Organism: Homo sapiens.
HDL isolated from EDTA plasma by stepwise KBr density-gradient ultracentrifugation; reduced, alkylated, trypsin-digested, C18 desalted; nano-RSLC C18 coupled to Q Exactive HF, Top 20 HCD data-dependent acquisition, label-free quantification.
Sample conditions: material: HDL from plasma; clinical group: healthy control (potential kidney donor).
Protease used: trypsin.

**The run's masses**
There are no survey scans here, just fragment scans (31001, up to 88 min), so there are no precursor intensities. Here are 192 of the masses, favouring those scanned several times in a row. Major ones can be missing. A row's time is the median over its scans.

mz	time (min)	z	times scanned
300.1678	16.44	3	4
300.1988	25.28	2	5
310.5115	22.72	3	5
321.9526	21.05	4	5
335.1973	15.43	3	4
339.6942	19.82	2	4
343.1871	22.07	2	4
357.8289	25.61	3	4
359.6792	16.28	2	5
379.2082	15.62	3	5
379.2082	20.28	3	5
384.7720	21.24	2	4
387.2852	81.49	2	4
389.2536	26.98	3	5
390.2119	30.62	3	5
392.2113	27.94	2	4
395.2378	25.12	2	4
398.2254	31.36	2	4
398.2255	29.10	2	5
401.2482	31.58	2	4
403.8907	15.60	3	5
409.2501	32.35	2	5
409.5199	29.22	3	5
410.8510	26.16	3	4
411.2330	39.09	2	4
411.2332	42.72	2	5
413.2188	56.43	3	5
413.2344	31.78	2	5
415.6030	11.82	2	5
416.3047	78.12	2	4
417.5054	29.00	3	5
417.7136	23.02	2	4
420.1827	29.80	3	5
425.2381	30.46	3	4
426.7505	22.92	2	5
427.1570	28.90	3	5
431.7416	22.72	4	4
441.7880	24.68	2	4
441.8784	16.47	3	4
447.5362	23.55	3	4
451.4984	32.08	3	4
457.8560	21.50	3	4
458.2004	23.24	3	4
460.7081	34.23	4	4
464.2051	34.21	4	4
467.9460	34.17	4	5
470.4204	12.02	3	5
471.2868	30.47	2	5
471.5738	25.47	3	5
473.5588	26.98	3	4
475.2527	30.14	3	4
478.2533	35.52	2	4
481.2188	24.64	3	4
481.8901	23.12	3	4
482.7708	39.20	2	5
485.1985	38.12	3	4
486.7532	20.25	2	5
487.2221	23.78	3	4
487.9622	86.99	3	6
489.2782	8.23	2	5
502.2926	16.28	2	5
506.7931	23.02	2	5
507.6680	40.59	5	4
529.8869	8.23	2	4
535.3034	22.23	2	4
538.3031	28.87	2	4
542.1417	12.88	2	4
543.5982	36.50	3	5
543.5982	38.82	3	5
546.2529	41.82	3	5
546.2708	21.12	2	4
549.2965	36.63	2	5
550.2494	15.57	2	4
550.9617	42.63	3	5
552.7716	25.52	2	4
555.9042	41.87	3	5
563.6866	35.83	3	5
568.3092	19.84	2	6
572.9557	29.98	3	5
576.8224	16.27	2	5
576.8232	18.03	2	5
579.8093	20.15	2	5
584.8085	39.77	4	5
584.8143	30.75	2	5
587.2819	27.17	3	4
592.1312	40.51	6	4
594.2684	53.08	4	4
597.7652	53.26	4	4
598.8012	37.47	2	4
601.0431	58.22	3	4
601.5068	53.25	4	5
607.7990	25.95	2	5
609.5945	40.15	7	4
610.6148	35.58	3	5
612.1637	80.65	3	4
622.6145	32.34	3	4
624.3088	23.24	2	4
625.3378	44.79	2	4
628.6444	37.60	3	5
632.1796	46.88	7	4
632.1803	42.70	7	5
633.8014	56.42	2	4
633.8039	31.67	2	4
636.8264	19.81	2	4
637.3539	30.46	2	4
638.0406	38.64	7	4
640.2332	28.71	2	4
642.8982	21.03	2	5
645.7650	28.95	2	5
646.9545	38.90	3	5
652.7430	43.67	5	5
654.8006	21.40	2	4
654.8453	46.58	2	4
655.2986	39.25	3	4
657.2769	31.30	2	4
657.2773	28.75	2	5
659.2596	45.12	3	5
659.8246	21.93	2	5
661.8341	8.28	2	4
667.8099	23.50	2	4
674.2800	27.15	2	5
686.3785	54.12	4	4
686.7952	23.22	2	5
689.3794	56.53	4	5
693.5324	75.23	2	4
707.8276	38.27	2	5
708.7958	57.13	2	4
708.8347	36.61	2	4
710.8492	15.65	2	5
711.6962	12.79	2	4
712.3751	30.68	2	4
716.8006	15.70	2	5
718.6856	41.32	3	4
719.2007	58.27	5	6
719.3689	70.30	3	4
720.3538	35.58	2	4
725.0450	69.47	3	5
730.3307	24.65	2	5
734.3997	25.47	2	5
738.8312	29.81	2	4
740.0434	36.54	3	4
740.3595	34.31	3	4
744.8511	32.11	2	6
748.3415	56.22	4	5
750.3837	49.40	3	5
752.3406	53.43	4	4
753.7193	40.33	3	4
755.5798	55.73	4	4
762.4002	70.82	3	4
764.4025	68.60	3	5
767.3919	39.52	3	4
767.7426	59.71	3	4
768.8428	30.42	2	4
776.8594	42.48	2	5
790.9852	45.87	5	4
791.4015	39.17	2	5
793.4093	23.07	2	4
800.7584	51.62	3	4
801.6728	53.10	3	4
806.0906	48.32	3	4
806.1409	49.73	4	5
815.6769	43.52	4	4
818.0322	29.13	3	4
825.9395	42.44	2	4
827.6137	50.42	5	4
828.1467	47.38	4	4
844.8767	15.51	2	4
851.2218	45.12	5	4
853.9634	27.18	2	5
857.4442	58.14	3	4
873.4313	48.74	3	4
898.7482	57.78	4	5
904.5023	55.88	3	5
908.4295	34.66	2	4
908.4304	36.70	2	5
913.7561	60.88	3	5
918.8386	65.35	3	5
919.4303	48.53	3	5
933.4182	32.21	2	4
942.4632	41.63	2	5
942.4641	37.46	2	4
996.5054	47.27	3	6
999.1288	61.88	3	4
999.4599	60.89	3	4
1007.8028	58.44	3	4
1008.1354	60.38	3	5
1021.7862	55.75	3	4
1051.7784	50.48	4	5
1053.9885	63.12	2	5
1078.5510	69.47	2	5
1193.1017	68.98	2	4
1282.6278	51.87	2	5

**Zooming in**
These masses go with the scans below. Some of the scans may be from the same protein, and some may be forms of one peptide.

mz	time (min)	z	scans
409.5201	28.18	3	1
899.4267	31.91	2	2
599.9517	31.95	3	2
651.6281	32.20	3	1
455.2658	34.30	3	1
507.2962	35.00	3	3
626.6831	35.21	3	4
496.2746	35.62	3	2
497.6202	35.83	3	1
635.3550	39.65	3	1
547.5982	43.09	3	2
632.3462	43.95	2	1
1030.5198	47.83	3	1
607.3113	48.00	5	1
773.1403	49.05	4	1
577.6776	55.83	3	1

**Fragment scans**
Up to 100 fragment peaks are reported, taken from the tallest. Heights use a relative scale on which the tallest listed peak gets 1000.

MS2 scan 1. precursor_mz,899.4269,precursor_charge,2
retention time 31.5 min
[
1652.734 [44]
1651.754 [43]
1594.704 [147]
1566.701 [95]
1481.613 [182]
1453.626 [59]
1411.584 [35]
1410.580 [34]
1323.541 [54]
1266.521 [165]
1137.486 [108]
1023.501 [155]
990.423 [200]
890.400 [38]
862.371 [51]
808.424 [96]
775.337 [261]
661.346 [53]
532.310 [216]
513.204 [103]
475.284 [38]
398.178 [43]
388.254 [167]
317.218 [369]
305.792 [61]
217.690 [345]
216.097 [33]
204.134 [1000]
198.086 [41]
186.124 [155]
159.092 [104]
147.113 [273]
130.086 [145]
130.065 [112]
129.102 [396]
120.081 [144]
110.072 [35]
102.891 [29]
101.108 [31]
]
Sequence: D[-18.0106]SGRDYVSQFEGSALGK (prob. 0.60); DS[-18.0106]GRDYVSQFEGSALGK (prob. 0.20); DSGRD[-18.0106]YVSQFEGSALGK (prob. 0.10); something else (prob. 0.10)
Positional isomers that this scan does not fully resolve.
Labelled peaks, taking the likeliest candidate: imm K (101.108) | imm F (120.081) | y1-H2O (129.102) | y1-NH3 (130.086) | y1 (147.113) | y2-H2O (186.124) | internal SQ-H2O (198.086) | y2 (204.134) | internal SQ (216.097) | y3 (317.218) | y4 (388.254) | b4 (398.178) | y5 (475.284) | b5 (513.204) | y6 (532.310) | y7 (661.346) | b7 (775.337) | y8 (808.424) | b8 (862.371) | b9 (990.423) | y10 (1023.501) | b10 (1137.486) | b11 (1266.521) | b12 (1323.541) | b13 (1410.580) | b13 M+1 (1411.584) | a14 (1453.626) | b14 (1481.613) | a15 (1566.701) | b15 (1594.704) | b16 (1651.754)

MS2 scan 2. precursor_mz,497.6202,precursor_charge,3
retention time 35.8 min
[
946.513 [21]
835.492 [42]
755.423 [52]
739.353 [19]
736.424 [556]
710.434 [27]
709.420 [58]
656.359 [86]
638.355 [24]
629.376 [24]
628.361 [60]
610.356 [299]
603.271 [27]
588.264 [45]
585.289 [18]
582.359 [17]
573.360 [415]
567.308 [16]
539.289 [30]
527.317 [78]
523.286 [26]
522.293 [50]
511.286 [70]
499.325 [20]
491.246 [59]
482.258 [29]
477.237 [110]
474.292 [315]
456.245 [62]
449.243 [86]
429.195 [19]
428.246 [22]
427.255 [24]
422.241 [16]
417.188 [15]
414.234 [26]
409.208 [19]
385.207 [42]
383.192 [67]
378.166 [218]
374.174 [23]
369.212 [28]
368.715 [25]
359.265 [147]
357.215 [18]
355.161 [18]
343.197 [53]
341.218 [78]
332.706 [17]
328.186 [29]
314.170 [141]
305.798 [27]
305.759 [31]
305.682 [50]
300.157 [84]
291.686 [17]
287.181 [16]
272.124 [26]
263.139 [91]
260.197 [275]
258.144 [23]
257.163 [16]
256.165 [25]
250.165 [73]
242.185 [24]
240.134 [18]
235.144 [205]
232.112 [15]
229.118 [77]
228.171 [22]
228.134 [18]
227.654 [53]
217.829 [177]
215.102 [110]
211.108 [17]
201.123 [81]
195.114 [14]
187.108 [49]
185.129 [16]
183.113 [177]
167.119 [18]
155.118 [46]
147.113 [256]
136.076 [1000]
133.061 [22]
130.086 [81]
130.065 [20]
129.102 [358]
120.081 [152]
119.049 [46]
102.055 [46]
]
Sequence: VKDLAT[+27.9949]VYVDVLK (prob. 0.90)
Labelled peaks: y1-H2O (129.102) | y1-NH3 (130.086) | imm Y (136.076) | y1 (147.113) | internal LA (185.129) | internal VD-CO (187.108) | internal DL-CO (201.123) | internal VD (215.102) | b2 (228.171) | internal DL (229.118) | internal VY-CO (235.144) | y2-H2O (242.185) | y2 (260.197) | internal VY (263.139) | y5^2 (287.181) | internal DLA (300.157) | internal LAT[+27.9949] (314.170) | internal DVL (328.186) | b3 (343.197) | internal KDL (357.215) | y3 (359.265) | y6^2 (368.715) | b7-H2O^2 (369.212) | internal YVD (378.166) | internal VDVL (427.255) | internal DLAT[+27.9949] (429.195) | y4 (474.292) | internal VYVD (477.237) | internal T[+27.9949]VYV (491.246) | a5 (499.325) | b5 (527.317) | y5 (573.360) | b6-H2O (638.355) | b6 (656.359) | y6 (736.424) | b7 (755.423) | y7 (835.492)

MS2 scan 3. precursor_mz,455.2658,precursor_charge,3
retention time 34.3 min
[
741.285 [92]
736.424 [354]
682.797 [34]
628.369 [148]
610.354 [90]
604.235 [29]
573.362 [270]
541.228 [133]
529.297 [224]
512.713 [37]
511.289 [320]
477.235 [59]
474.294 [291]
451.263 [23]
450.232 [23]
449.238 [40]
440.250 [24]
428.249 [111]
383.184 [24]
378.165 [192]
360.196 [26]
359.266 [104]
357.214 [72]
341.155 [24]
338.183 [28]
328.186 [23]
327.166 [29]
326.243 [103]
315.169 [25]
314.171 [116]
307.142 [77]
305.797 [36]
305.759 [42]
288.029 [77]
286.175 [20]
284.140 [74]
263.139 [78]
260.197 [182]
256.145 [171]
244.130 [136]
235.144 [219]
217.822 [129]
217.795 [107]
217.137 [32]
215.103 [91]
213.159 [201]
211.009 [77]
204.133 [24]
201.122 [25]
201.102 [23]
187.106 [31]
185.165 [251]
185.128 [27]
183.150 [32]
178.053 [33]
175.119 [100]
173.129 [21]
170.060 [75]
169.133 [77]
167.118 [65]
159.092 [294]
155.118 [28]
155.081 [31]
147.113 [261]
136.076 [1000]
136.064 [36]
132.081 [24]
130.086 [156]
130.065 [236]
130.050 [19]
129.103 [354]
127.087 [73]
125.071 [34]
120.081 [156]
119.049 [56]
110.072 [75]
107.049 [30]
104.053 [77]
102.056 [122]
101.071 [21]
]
Against scan 2, the neutral mass is about 127.06 Da lighter. Recurring here: scan 2's y1, y2, y3, y4, y5 and y6. Moved by the same mass: scan 2's b6 to 529.297 (b5 here), b7 to 628.369 (b6 here).
Sequence: KDLATVYVDVLK (prob. 0.99)
Labelled peaks: y1-H2O (129.103) | y1-NH3 (130.086) | imm Y (136.076) | y1 (147.113) | internal TV-CO (173.129) | internal LA (185.128) | internal VL-CO (185.165) | internal VD-CO (187.106) | internal TV (201.122) | internal VL (213.159) | internal VD (215.103) | internal VY-CO (235.144) | b2 (244.130) | b5-H2O^2 (256.145) | y2 (260.197) | internal VY (263.139) | internal LAT (286.175) | internal VDV (314.171) | internal DVL (328.186) | b3 (357.214) | y3 (359.266) | internal YVD (378.165) | b4 (428.249) | y4 (474.294) | internal VYVD (477.235) | b5-H2O (511.289) | b5 (529.297) | y5 (573.362) | b6-H2O (610.354) | b6 (628.369) | y6 (736.424)

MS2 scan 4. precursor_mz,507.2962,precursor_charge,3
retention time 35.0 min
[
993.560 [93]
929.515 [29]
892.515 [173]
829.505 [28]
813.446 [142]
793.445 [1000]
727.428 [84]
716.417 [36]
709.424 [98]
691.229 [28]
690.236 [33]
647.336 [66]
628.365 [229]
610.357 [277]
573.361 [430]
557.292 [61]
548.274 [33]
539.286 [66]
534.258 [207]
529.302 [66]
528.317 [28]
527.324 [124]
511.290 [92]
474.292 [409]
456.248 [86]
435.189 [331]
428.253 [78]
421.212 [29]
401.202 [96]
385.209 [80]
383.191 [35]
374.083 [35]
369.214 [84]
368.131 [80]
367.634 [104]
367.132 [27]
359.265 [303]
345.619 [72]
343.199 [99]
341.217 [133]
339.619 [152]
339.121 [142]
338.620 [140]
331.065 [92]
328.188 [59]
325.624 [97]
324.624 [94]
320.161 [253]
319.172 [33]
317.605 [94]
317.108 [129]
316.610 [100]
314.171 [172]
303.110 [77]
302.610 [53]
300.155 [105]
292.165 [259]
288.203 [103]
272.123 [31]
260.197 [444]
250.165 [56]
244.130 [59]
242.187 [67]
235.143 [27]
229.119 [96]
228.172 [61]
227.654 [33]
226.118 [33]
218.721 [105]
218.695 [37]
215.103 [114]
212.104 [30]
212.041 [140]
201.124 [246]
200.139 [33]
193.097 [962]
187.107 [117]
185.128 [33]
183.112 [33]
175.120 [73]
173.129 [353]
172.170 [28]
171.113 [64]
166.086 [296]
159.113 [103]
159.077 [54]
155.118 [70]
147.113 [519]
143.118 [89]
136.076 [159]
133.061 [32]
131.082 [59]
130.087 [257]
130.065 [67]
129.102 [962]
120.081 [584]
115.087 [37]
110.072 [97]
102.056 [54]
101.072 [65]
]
Sequence: no reliable match

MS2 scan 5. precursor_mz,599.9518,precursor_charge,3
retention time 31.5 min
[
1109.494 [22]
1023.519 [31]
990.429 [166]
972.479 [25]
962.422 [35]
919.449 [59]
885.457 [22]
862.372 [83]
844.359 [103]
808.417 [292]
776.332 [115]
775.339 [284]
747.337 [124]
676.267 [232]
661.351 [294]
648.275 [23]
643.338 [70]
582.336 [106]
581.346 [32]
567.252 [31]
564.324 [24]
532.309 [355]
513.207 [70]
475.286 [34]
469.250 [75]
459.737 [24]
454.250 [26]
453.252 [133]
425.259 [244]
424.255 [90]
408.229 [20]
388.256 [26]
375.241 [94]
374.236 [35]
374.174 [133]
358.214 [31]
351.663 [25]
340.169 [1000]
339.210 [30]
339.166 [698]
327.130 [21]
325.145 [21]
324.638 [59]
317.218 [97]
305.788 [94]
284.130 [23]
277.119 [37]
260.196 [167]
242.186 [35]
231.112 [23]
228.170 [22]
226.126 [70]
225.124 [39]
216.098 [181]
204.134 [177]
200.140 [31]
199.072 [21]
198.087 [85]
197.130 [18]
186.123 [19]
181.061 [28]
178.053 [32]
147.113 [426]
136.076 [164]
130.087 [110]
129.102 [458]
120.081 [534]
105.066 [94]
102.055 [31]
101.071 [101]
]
Sequence: D[-18.0106]SGRDYVSQFEGSALGK (prob. 0.40); DSGRD[-18.0106]YVSQFEGSALGK (prob. 0.40); DS[-18.0106]GRDYVSQFEGSALGK (prob. 0.10)
Positional isomers that this scan does not fully resolve.
Labelled peaks, taking the likeliest candidate: imm Q (101.071) | imm E (102.055) | imm F (120.081) | y1-H2O (129.102) | y1-NH3 (130.087) | imm Y (136.076) | y1 (147.113) | y2-H2O (186.123) | internal SQ-H2O (198.087) | y2 (204.134) | internal SQ (216.098) | internal FE (277.119) | y3 (317.218) | y4 (388.256) | y9-H2O^2 (459.737) | y5 (475.286) | b5 (513.207) | y6 (532.309) | a6 (648.275) | y7 (661.351) | b6 (676.267) | b7 (775.339) | y8 (808.417) | b8-H2O (844.359) | b8 (862.372) | y9-NH3 (919.449) | b9 (990.429) | y10 (1023.519)

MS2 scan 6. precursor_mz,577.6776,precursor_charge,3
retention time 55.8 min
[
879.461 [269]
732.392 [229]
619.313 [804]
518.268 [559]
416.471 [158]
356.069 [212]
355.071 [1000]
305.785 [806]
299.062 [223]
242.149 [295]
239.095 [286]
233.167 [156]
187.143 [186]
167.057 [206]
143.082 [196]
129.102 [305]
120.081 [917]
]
Sequence: AAVLTLAVLFLTGSQAR (prob. 0.90)
Labelled peaks: imm F (120.081) | b2 (143.082) | b3 (242.149) | y5 (518.268) | y6 (619.313) | y7 (732.392) | y8 (879.461)

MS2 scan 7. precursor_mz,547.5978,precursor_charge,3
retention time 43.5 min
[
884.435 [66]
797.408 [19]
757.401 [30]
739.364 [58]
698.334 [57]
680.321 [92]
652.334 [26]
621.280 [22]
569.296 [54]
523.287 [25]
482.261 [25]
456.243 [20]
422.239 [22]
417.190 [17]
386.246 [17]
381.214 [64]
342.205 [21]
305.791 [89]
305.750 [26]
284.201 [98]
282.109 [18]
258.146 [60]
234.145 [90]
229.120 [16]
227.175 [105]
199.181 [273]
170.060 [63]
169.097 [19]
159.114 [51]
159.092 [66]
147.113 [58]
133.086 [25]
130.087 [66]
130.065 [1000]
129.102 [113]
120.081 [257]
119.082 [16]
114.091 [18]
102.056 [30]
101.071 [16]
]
Sequence: LLDNWDSVT[+27.9949]STFSK (prob. 0.85); something else (prob. 0.15)
Labelled peaks: imm F (120.081) | y1-H2O (129.102) | y1-NH3 (130.087) | y1 (147.113) | imm W (159.092) | a2 (199.181) | b2 (227.175) | internal LD (229.120) | y2 (234.145) | b3 (342.205) | y3 (381.214) | b4 (456.243) | y4 (482.261) | y5 (569.296) | y6-H2O (680.321) | y6 (698.334) | y7 (797.408) | y8 (884.435)

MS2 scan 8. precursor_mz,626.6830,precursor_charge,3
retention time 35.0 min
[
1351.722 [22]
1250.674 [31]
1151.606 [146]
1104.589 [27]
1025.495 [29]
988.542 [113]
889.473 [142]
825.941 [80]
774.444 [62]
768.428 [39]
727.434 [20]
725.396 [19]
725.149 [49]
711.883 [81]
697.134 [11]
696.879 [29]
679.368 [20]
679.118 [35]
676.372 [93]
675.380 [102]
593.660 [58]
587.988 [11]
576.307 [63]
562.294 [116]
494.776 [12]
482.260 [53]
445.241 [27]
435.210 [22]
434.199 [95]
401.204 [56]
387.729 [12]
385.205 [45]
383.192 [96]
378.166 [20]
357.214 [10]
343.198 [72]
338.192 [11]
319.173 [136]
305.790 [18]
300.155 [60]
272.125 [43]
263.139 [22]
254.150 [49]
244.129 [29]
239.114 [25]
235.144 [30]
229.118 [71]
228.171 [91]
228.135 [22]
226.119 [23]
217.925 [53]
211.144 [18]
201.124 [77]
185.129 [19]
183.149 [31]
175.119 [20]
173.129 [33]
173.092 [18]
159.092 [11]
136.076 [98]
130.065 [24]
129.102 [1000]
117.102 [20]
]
Compared with scan 3, this peptide measures about 514.25 Da heavier. Moved by the same mass: scan 3's y2 to 774.444 (y7 here), y4 to 988.542 (y9 here), y6 to 1250.674 (y11 here).
Sequence: VKDLATVYVDVLKDSGR (prob. 0.99)
Labelled peaks: imm Y (136.076) | internal AT (173.092) | internal TV-CO (173.129) | y1 (175.119) | internal LA (185.129) | internal TV (201.124) | b2-NH3 (211.144) | b2 (228.171) | internal DL (229.118) | internal VY-CO (235.144) | internal KD (244.129) | internal VY (263.139) | internal DLA (300.155) | y3 (319.173) | y6^2 (338.192) | b3 (343.198) | internal KDL (357.214) | internal YVD (378.166) | y7^2 (387.729) | internal DLAT (401.204) | y4 (434.199) | y8^2 (445.241) | y9^2 (494.776) | y5 (562.294) | y10^2 (576.307) | y16^3 (593.660) | y6 (675.380) | y12^2 (676.372) | y13^2 (711.883) | b7 (727.434) | y14^2 (768.428) | y7 (774.444) | y15^2 (825.941) | y8 (889.473) | y9 (988.542) | b10 (1104.589) | y10 (1151.606) | y11 (1250.674) | y12 (1351.722)

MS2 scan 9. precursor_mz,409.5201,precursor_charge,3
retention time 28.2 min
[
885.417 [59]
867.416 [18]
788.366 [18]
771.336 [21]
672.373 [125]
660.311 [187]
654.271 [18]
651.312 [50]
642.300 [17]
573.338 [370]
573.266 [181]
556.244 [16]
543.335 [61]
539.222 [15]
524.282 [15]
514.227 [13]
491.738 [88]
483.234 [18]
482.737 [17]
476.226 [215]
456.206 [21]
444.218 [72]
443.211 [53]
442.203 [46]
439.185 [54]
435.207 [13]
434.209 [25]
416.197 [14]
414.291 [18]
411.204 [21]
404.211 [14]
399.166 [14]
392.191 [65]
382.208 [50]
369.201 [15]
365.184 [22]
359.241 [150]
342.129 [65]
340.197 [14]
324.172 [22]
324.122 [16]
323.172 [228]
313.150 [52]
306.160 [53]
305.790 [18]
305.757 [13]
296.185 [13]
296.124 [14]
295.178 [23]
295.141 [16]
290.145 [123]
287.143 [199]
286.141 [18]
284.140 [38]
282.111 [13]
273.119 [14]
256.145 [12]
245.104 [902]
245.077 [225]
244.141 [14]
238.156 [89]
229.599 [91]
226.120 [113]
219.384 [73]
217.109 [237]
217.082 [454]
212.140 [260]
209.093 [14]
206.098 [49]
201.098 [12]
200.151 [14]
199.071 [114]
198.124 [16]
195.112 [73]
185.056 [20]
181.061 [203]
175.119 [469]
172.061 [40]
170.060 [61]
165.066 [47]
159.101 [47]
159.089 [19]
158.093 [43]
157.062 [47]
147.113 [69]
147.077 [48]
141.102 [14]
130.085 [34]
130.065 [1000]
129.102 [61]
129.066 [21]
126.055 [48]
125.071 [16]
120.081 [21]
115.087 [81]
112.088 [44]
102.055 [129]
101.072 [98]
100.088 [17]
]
Sequence: DEPPQSPWDR (prob. 0.99)
Labelled peaks: imm Q (101.072) | imm E (102.055) | imm R-NH3 (112.088) | y1-NH3 (158.093) | imm W (159.089) | y1 (175.119) | a2 (217.082) | b2 (245.077) | y2-NH3 (273.119) | y4^2 (287.143) | y2 (290.145) | internal PQS-H2O (295.141) | internal PQS (313.150) | internal PPQ (323.172) | b3-H2O (324.122) | b3 (342.129) | internal PWD (399.166) | y7-H2O^2 (434.209) | b4 (439.185) | y7^2 (443.211) | y3 (476.226) | y8-H2O^2 (482.737) | y8-NH3^2 (483.234) | y8^2 (491.738) | y4-NH3 (556.244) | y5-H2O (642.300) | b6 (654.271) | y5 (660.311) | y6-NH3 (771.336) | y6 (788.366) | y7-H2O (867.416) | y7 (885.417)

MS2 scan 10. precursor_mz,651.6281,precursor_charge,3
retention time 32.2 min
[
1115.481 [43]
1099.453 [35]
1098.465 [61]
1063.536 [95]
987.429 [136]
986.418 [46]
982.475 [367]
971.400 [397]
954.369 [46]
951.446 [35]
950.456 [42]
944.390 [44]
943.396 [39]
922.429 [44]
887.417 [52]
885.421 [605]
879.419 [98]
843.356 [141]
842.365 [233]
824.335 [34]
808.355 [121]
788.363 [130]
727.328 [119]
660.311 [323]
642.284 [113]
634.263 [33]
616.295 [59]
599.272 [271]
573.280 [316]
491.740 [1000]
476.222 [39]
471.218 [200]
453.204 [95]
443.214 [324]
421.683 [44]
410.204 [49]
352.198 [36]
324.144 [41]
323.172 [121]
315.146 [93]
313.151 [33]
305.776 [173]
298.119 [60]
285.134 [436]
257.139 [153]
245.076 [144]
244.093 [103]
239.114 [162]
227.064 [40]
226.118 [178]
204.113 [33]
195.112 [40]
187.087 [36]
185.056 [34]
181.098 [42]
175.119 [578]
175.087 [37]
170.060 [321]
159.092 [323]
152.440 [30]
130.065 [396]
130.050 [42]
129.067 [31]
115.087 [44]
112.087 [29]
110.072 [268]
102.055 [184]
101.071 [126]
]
Relative to scan 9, the neutral mass is about 726.32 Da heavier. Shared peaks include that scan's y1, y3, y5, y6, y7, y7^2 and y8^2. Shifted by that mass: scan 9's b2 to 971.400 (b7 here).
Sequence: HFWQQDEPPQSPWDR (prob. 0.99)
Labelled peaks: imm Q (101.071) | imm E (102.055) | imm H (110.072) | imm R-NH3 (112.087) | imm W (159.092) | y1 (175.119) | internal PP (195.112) | internal PQ (226.118) | internal QD (244.093) | internal DE (245.076) | a2 (257.139) | b2 (285.134) | internal PQS (313.151) | internal WQ (315.146) | internal PPQ (323.172) | internal PPQS (410.204) | b6^2 (421.683) | y7^2 (443.214) | b3-H2O (453.204) | b3 (471.218) | y3 (476.222) | y8^2 (491.740) | y4 (573.280) | b4 (599.272) | y5 (660.311) | b5 (727.328) | y6 (788.363) | b6 (842.365) | y7 (885.421) | b7-NH3 (954.369) | b7 (971.400) | y8 (982.475)

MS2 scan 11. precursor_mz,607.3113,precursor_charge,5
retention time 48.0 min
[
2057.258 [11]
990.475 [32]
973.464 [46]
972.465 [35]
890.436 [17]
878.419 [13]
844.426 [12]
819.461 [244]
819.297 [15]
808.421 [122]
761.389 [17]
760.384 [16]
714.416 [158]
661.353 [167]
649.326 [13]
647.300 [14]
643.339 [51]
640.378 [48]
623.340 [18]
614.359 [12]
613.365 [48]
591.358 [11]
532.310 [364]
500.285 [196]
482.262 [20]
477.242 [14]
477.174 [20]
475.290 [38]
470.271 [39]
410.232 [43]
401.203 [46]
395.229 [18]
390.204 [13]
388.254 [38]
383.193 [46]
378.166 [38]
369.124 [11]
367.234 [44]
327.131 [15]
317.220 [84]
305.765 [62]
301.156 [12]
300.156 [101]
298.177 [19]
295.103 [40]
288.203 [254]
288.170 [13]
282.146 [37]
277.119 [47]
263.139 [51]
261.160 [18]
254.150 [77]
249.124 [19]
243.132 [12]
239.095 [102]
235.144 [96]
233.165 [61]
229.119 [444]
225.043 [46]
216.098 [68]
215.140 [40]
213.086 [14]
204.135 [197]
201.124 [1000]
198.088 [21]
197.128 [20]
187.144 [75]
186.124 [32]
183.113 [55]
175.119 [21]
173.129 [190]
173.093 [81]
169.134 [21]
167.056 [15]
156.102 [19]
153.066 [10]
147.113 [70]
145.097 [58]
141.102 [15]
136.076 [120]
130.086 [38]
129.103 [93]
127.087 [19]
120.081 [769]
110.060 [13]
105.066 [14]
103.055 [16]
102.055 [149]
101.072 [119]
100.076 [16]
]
Sequence: DLATVYVDVLKDSGRDYVSQFEGSALGK (prob. 0.90)
Labelled peaks: imm Q (101.072) | imm E (102.055) | imm F (120.081) | y1-H2O (129.103) | y1-NH3 (130.086) | imm Y (136.076) | internal AT-CO (145.097) | y1 (147.113) | internal AT (173.093) | y2-H2O (186.124) | internal SQ-H2O (198.088) | a2 (201.124) | y2 (204.135) | internal SQ (216.098) | b2 (229.119) | internal VY-CO (235.144) | internal FE-CO (249.124) | internal VY (263.139) | internal FE (277.119) | b3-H2O (282.146) | b3 (300.156) | y3 (317.220) | internal YVD (378.166) | b4-H2O (383.193) | y4 (388.254) | b4 (401.203) | y5 (475.290) | b5-H2O (482.262) | y6 (532.310) | y7-H2O (643.339) | y7 (661.353) | y8 (808.421)
Likely co-fragmented peptide: FLEQELETITIPDLR, 3+, precursor 606.33. Ions: y1 (175.119) | b2 (261.160) | y2 (288.203) | b3 (390.204) | y4 (500.285) | y5 (613.365) | b5 (647.300) | y6 (714.416) | b6 (760.384) | b8 (990.475)

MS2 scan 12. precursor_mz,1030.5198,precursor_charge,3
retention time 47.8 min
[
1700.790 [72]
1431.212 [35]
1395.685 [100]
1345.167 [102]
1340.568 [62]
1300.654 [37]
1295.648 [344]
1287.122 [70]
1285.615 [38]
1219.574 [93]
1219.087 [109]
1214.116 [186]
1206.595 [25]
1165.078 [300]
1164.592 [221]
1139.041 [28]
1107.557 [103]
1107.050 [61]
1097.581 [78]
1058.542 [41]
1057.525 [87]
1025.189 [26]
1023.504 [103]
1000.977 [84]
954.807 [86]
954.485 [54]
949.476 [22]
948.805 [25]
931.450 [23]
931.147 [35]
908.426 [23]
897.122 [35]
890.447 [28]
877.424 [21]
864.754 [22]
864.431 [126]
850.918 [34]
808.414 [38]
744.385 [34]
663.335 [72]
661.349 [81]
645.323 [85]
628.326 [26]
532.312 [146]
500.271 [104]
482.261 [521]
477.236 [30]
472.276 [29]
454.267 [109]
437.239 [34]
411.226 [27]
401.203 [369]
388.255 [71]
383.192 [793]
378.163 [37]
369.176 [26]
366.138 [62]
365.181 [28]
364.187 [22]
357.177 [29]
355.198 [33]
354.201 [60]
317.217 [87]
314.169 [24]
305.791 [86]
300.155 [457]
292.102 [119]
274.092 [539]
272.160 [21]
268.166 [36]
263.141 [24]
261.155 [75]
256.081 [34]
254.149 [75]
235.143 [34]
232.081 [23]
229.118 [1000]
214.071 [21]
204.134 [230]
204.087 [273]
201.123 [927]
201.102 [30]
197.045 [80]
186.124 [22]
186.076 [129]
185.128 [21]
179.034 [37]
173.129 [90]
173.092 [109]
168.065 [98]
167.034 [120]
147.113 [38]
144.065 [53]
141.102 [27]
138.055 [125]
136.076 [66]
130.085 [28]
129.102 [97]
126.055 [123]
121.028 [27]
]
Relative to scan 11, the neutral mass is about 57.02 Da heavier. The peaks in common include that scan's b4, y1, y2, y3, y4, y6, y7 and y8.
Sequence: DLATVYVDVLK[+57.0215]DSGRDYVSQFEGSALGK (prob. 0.85); something else (prob. 0.15)
Labelled peaks: y1-H2O (129.102) | y1-NH3 (130.085) | imm Y (136.076) | y1 (147.113) | internal AT (173.092) | internal LA (185.128) | y2-H2O (186.124) | a2 (201.123) | y2 (204.134) | b2 (229.118) | internal VY-CO (235.143) | internal VY (263.141) | a3 (272.160) | b3 (300.155) | internal VDV (314.169) | y3 (317.217) | internal TVY (364.187) | internal YVD (378.163) | b4-H2O (383.192) | y4 (388.255) | b4 (401.203) | a5 (472.276) | internal VYVD (477.236) | b5-H2O (482.261) | b5 (500.271) | y6 (532.312) | b6-H2O (645.323) | y7 (661.349) | b6 (663.335) | b7-H2O (744.385) | y8 (808.414) | y16^2 (850.918) | b8 (877.424) | y17^2 (908.426) | y26^3 (954.485) | y18^2 (1000.977) | y10 (1023.504) | y19^2 (1057.525) | y20^2 (1107.050) | y20^2 M+1 (1107.557) | y21^2 (1164.592) | b21-NH3^2 (1206.595) | y22^2 (1214.116) | y23-NH3^2 (1287.122) | y23^2 (1295.648) | y24^2 (1345.167) | y25^2 (1395.685) | y26^2 (1431.212) | y16 (1700.790)

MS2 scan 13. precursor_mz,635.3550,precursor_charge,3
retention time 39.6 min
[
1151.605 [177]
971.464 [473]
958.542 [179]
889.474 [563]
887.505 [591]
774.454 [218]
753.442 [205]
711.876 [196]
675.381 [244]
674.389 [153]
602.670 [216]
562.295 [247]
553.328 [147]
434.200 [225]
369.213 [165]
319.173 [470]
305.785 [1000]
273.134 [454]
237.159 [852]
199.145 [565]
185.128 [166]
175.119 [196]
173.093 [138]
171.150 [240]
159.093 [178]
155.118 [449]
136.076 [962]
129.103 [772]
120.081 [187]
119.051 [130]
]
Relative to scan 8, this peptide measures about 26.02 Da heavier. Recurring here: scan 8's y3, y4, y5, y6, y7, y8, y10 and y13^2. Shifted by that mass: that scan's b3 to 369.213, b7 to 753.442.
Sequence: [+26.0157]-VKDLATVYVDVLKDSGR (prob. 0.90)
Labelled peaks: imm Y (136.076) | internal AT (173.093) | y1 (175.119) | internal LA (185.128) | b2-NH3 (237.159) | y5-NH3^2 (273.134) | y3 (319.173) | b3 (369.213) | y4 (434.200) | b5 (553.328) | y5 (562.295) | y6 (675.381) | y13^2 (711.876) | b7 (753.442) | y7 (774.454) | y8 (889.474) | y10 (1151.605)

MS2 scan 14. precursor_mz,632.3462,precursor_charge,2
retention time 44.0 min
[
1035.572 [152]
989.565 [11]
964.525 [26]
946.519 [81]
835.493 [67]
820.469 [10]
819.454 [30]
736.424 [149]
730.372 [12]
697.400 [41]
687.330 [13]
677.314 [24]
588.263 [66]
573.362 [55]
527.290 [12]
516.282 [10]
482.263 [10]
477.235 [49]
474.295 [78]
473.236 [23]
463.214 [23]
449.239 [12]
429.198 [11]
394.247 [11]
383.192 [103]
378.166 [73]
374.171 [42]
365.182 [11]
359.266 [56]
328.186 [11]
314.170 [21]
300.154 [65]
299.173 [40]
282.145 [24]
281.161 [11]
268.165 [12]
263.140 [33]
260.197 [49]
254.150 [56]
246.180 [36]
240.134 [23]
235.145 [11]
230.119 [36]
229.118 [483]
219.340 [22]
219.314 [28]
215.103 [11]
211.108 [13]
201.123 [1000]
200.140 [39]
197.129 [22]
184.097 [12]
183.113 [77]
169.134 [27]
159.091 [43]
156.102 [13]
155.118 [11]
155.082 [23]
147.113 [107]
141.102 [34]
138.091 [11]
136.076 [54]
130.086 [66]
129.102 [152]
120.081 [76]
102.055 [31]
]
Relative to scan 2, the neutral mass is about 227.16 Da lighter. Shared peaks include that scan's y1, y2, y3, y4, y5, y6 and y7. Shifted by that mass: scan 2's b5 to 300.154 (b3 here), b6 to 429.198 (b4 here).
Sequence: DLAT[+27.9949]VYVDVLK (prob. 0.90)
Labelled peaks: y1-H2O (129.102) | y1-NH3 (130.086) | imm Y (136.076) | y1 (147.113) | a2 (201.123) | b2-H2O (211.108) | internal VD (215.103) | b2 (229.118) | internal VY-CO (235.145) | y2 (260.197) | internal VY (263.140) | b3-H2O (282.145) | b3 (300.154) | internal LAT[+27.9949] (314.170) | internal DVL (328.186) | y3 (359.266) | internal YVD (378.166) | b4 (429.198) | y4 (474.295) | internal VYVD (477.235) | y5 (573.362) | y6 (736.424) | y7 (835.493) | y8-H2O (946.519) | y9 (1035.572)

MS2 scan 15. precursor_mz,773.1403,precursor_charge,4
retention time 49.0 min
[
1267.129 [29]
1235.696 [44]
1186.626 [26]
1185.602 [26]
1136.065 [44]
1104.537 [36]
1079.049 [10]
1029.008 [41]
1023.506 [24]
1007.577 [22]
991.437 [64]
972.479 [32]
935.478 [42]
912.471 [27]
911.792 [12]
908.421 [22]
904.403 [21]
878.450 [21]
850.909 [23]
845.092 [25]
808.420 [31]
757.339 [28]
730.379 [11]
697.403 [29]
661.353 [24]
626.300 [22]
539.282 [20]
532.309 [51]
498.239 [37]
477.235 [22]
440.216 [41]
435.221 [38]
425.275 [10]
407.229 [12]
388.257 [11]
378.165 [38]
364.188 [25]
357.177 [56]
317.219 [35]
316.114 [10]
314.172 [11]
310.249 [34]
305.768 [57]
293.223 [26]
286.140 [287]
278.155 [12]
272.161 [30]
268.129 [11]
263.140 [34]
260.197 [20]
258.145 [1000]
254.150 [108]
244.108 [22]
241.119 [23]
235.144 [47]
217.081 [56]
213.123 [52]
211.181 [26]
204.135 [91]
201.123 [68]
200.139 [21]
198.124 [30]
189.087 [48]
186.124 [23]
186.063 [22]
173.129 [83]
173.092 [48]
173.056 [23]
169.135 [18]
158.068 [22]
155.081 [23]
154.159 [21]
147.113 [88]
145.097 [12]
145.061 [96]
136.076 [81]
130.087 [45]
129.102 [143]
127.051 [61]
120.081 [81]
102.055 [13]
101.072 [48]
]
The same neutral mass as scan 12, in a different charge state. A modification may sit on another residue here, which would move the fragments between the two sites. The peaks in common include that scan's y3, y4, y6, y7, y8, y10, y16^2 and y17^2.
Sequence: [+57.0215]-DLATVYVDVLKDSGRDYVSQFEGSALGK (prob. 0.70); D[+57.0215]LATVYVDVLKDSGRDYVSQFEGSALGK (prob. 0.15)
Positional isomers that this scan does not fully resolve.
Labelled peaks, taking the likeliest candidate: imm Q (101.072) | imm E (102.055) | imm F (120.081) | y1-H2O (129.102) | y1-NH3 (130.087) | imm Y (136.076) | a1 (145.061) | internal AT-CO (145.097) | y1 (147.113) | internal AT-H2O (155.081) | b1 (173.056) | internal AT (173.092) | internal TV-CO (173.129) | y2-H2O (186.124) | internal TV (201.123) | y2 (204.135) | internal VY-CO (235.144) | internal ATV-H2O (254.150) | a2 (258.145) | internal VY (263.140) | b2-H2O (268.129) | internal ATV (272.161) | b2 (286.140) | internal VDV (314.172) | y3 (317.219) | b3 (357.177) | internal TVY (364.188) | internal YVD (378.165) | y4 (388.257) | internal ATVY (435.221) | b4-H2O (440.216) | internal VYVD (477.235) | y6 (532.309) | b5-H2O (539.282) | y7 (661.353) | y8 (808.420) | y23^3 (845.092) | y16^2 (850.909) | y17^2 (908.421) | y25^3 (911.792) | y26^3 (935.478) | y18^2 (972.479) | y10 (1023.506) | y19^2 (1029.008) | y21^2 (1136.065) | y22^2 (1185.602) | y23^2 (1267.129)

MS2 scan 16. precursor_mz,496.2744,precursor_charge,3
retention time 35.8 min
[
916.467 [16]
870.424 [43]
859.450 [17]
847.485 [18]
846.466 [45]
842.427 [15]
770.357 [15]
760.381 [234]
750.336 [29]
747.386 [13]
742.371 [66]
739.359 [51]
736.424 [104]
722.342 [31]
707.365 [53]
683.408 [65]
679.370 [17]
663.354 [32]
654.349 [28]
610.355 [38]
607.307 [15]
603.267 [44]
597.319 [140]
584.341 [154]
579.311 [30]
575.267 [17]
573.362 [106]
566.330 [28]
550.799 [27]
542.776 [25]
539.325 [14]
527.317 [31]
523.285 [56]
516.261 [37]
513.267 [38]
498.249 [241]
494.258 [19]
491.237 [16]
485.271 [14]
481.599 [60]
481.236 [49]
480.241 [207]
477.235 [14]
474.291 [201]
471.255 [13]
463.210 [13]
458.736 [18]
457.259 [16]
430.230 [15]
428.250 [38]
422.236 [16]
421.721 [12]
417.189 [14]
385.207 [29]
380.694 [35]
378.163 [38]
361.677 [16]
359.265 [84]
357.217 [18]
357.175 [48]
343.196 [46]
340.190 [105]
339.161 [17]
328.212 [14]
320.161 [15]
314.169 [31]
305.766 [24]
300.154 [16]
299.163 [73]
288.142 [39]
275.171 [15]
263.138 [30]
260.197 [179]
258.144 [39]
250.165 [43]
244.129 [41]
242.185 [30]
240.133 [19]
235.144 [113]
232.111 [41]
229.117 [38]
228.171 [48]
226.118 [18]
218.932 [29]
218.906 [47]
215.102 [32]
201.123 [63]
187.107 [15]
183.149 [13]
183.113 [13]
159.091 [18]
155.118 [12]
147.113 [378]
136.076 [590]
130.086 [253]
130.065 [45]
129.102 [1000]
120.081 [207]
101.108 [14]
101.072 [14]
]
Against scan 2, the neutral mass is about 4.04 Da lighter. Recurring here: scan 2's b2, b3, b5, y1, y2 and y3.
Sequence: VKDLATVYVDVLK + an aluminium ion in place of three protons (+23.958 Da) (site open) (prob. 0.90)
Labelled peaks: imm K (101.108) | y1-H2O (129.102) | y1-NH3 (130.086) | imm Y (136.076) | y1 (147.113) | internal TV-H2O (183.113) | internal TV (201.123) | b2 (228.171) | internal DL (229.117) | internal VY-CO (235.144) | y2-H2O (242.185) | internal KD (244.129) | y2 (260.197) | internal VY (263.138) | y5^2 (299.163) | internal DLA (300.154) | b3 (343.196) | y3 (359.265) | y6^2 (380.694) | internal KDLA (428.250) | y7^2 (430.230) | y4-H2O (480.241) | y4 (498.249) | b5 (527.317) | y5-H2O (579.311) | y5 (597.319) | b6-H2O (610.355) | y6-H2O (742.371) | y6 (760.381) | y7-NH3 (842.427) | y7 (859.450)

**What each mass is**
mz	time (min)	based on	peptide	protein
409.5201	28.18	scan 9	DEPPQSPWDR	APOA1
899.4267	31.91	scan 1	D[-18.0106]SGRDYVSQFEGSALGK (site uncertain)	APOA1
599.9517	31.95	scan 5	D[-18.0106]SGRDYVSQFEGSALGK (site uncertain)	APOA1
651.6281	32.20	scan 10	HFWQQDEPPQSPWDR	APOA1
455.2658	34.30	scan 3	KDLATVYVDVLK	APOA1
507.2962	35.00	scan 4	no label	-
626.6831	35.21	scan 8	VKDLATVYVDVLKDSGR	APOA1
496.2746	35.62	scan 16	VKDLATVYVDVLK with an aluminium ion in place of three protons (+23.958 Da); the site is not settled	APOA1
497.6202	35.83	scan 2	VKDLAT[+27.9949]VYVDVLK	APOA1
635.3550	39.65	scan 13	[+26.0157]-VKDLATVYVDVLKDSGR	APOA1
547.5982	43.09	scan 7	LLDNWDSVT[+27.9949]STFSK	APOA1
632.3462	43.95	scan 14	DLAT[+27.9949]VYVDVLK	APOA1
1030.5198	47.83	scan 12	DLATVYVDVLK[+57.0215]DSGRDYVSQFEGSALGK	APOA1
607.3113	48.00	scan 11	DLATVYVDVLKDSGRDYVSQFEGSALGK	APOA1
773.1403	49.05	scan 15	[+57.0215]-DLATVYVDVLKDSGRDYVSQFEGSALGK (site uncertain)	APOA1
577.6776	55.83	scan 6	AAVLTLAVLFLTGSQAR	APOA1

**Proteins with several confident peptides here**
- Scans 1, 2, 3, 5, 6, 7, 8, 9, 10, 11, 12, 13, 14, 15 and 16: 10 peptides of Apolipoprotein A-I (APOA1, P02647). These scans cover residues 3-64 and 70-83 of its 267 residues.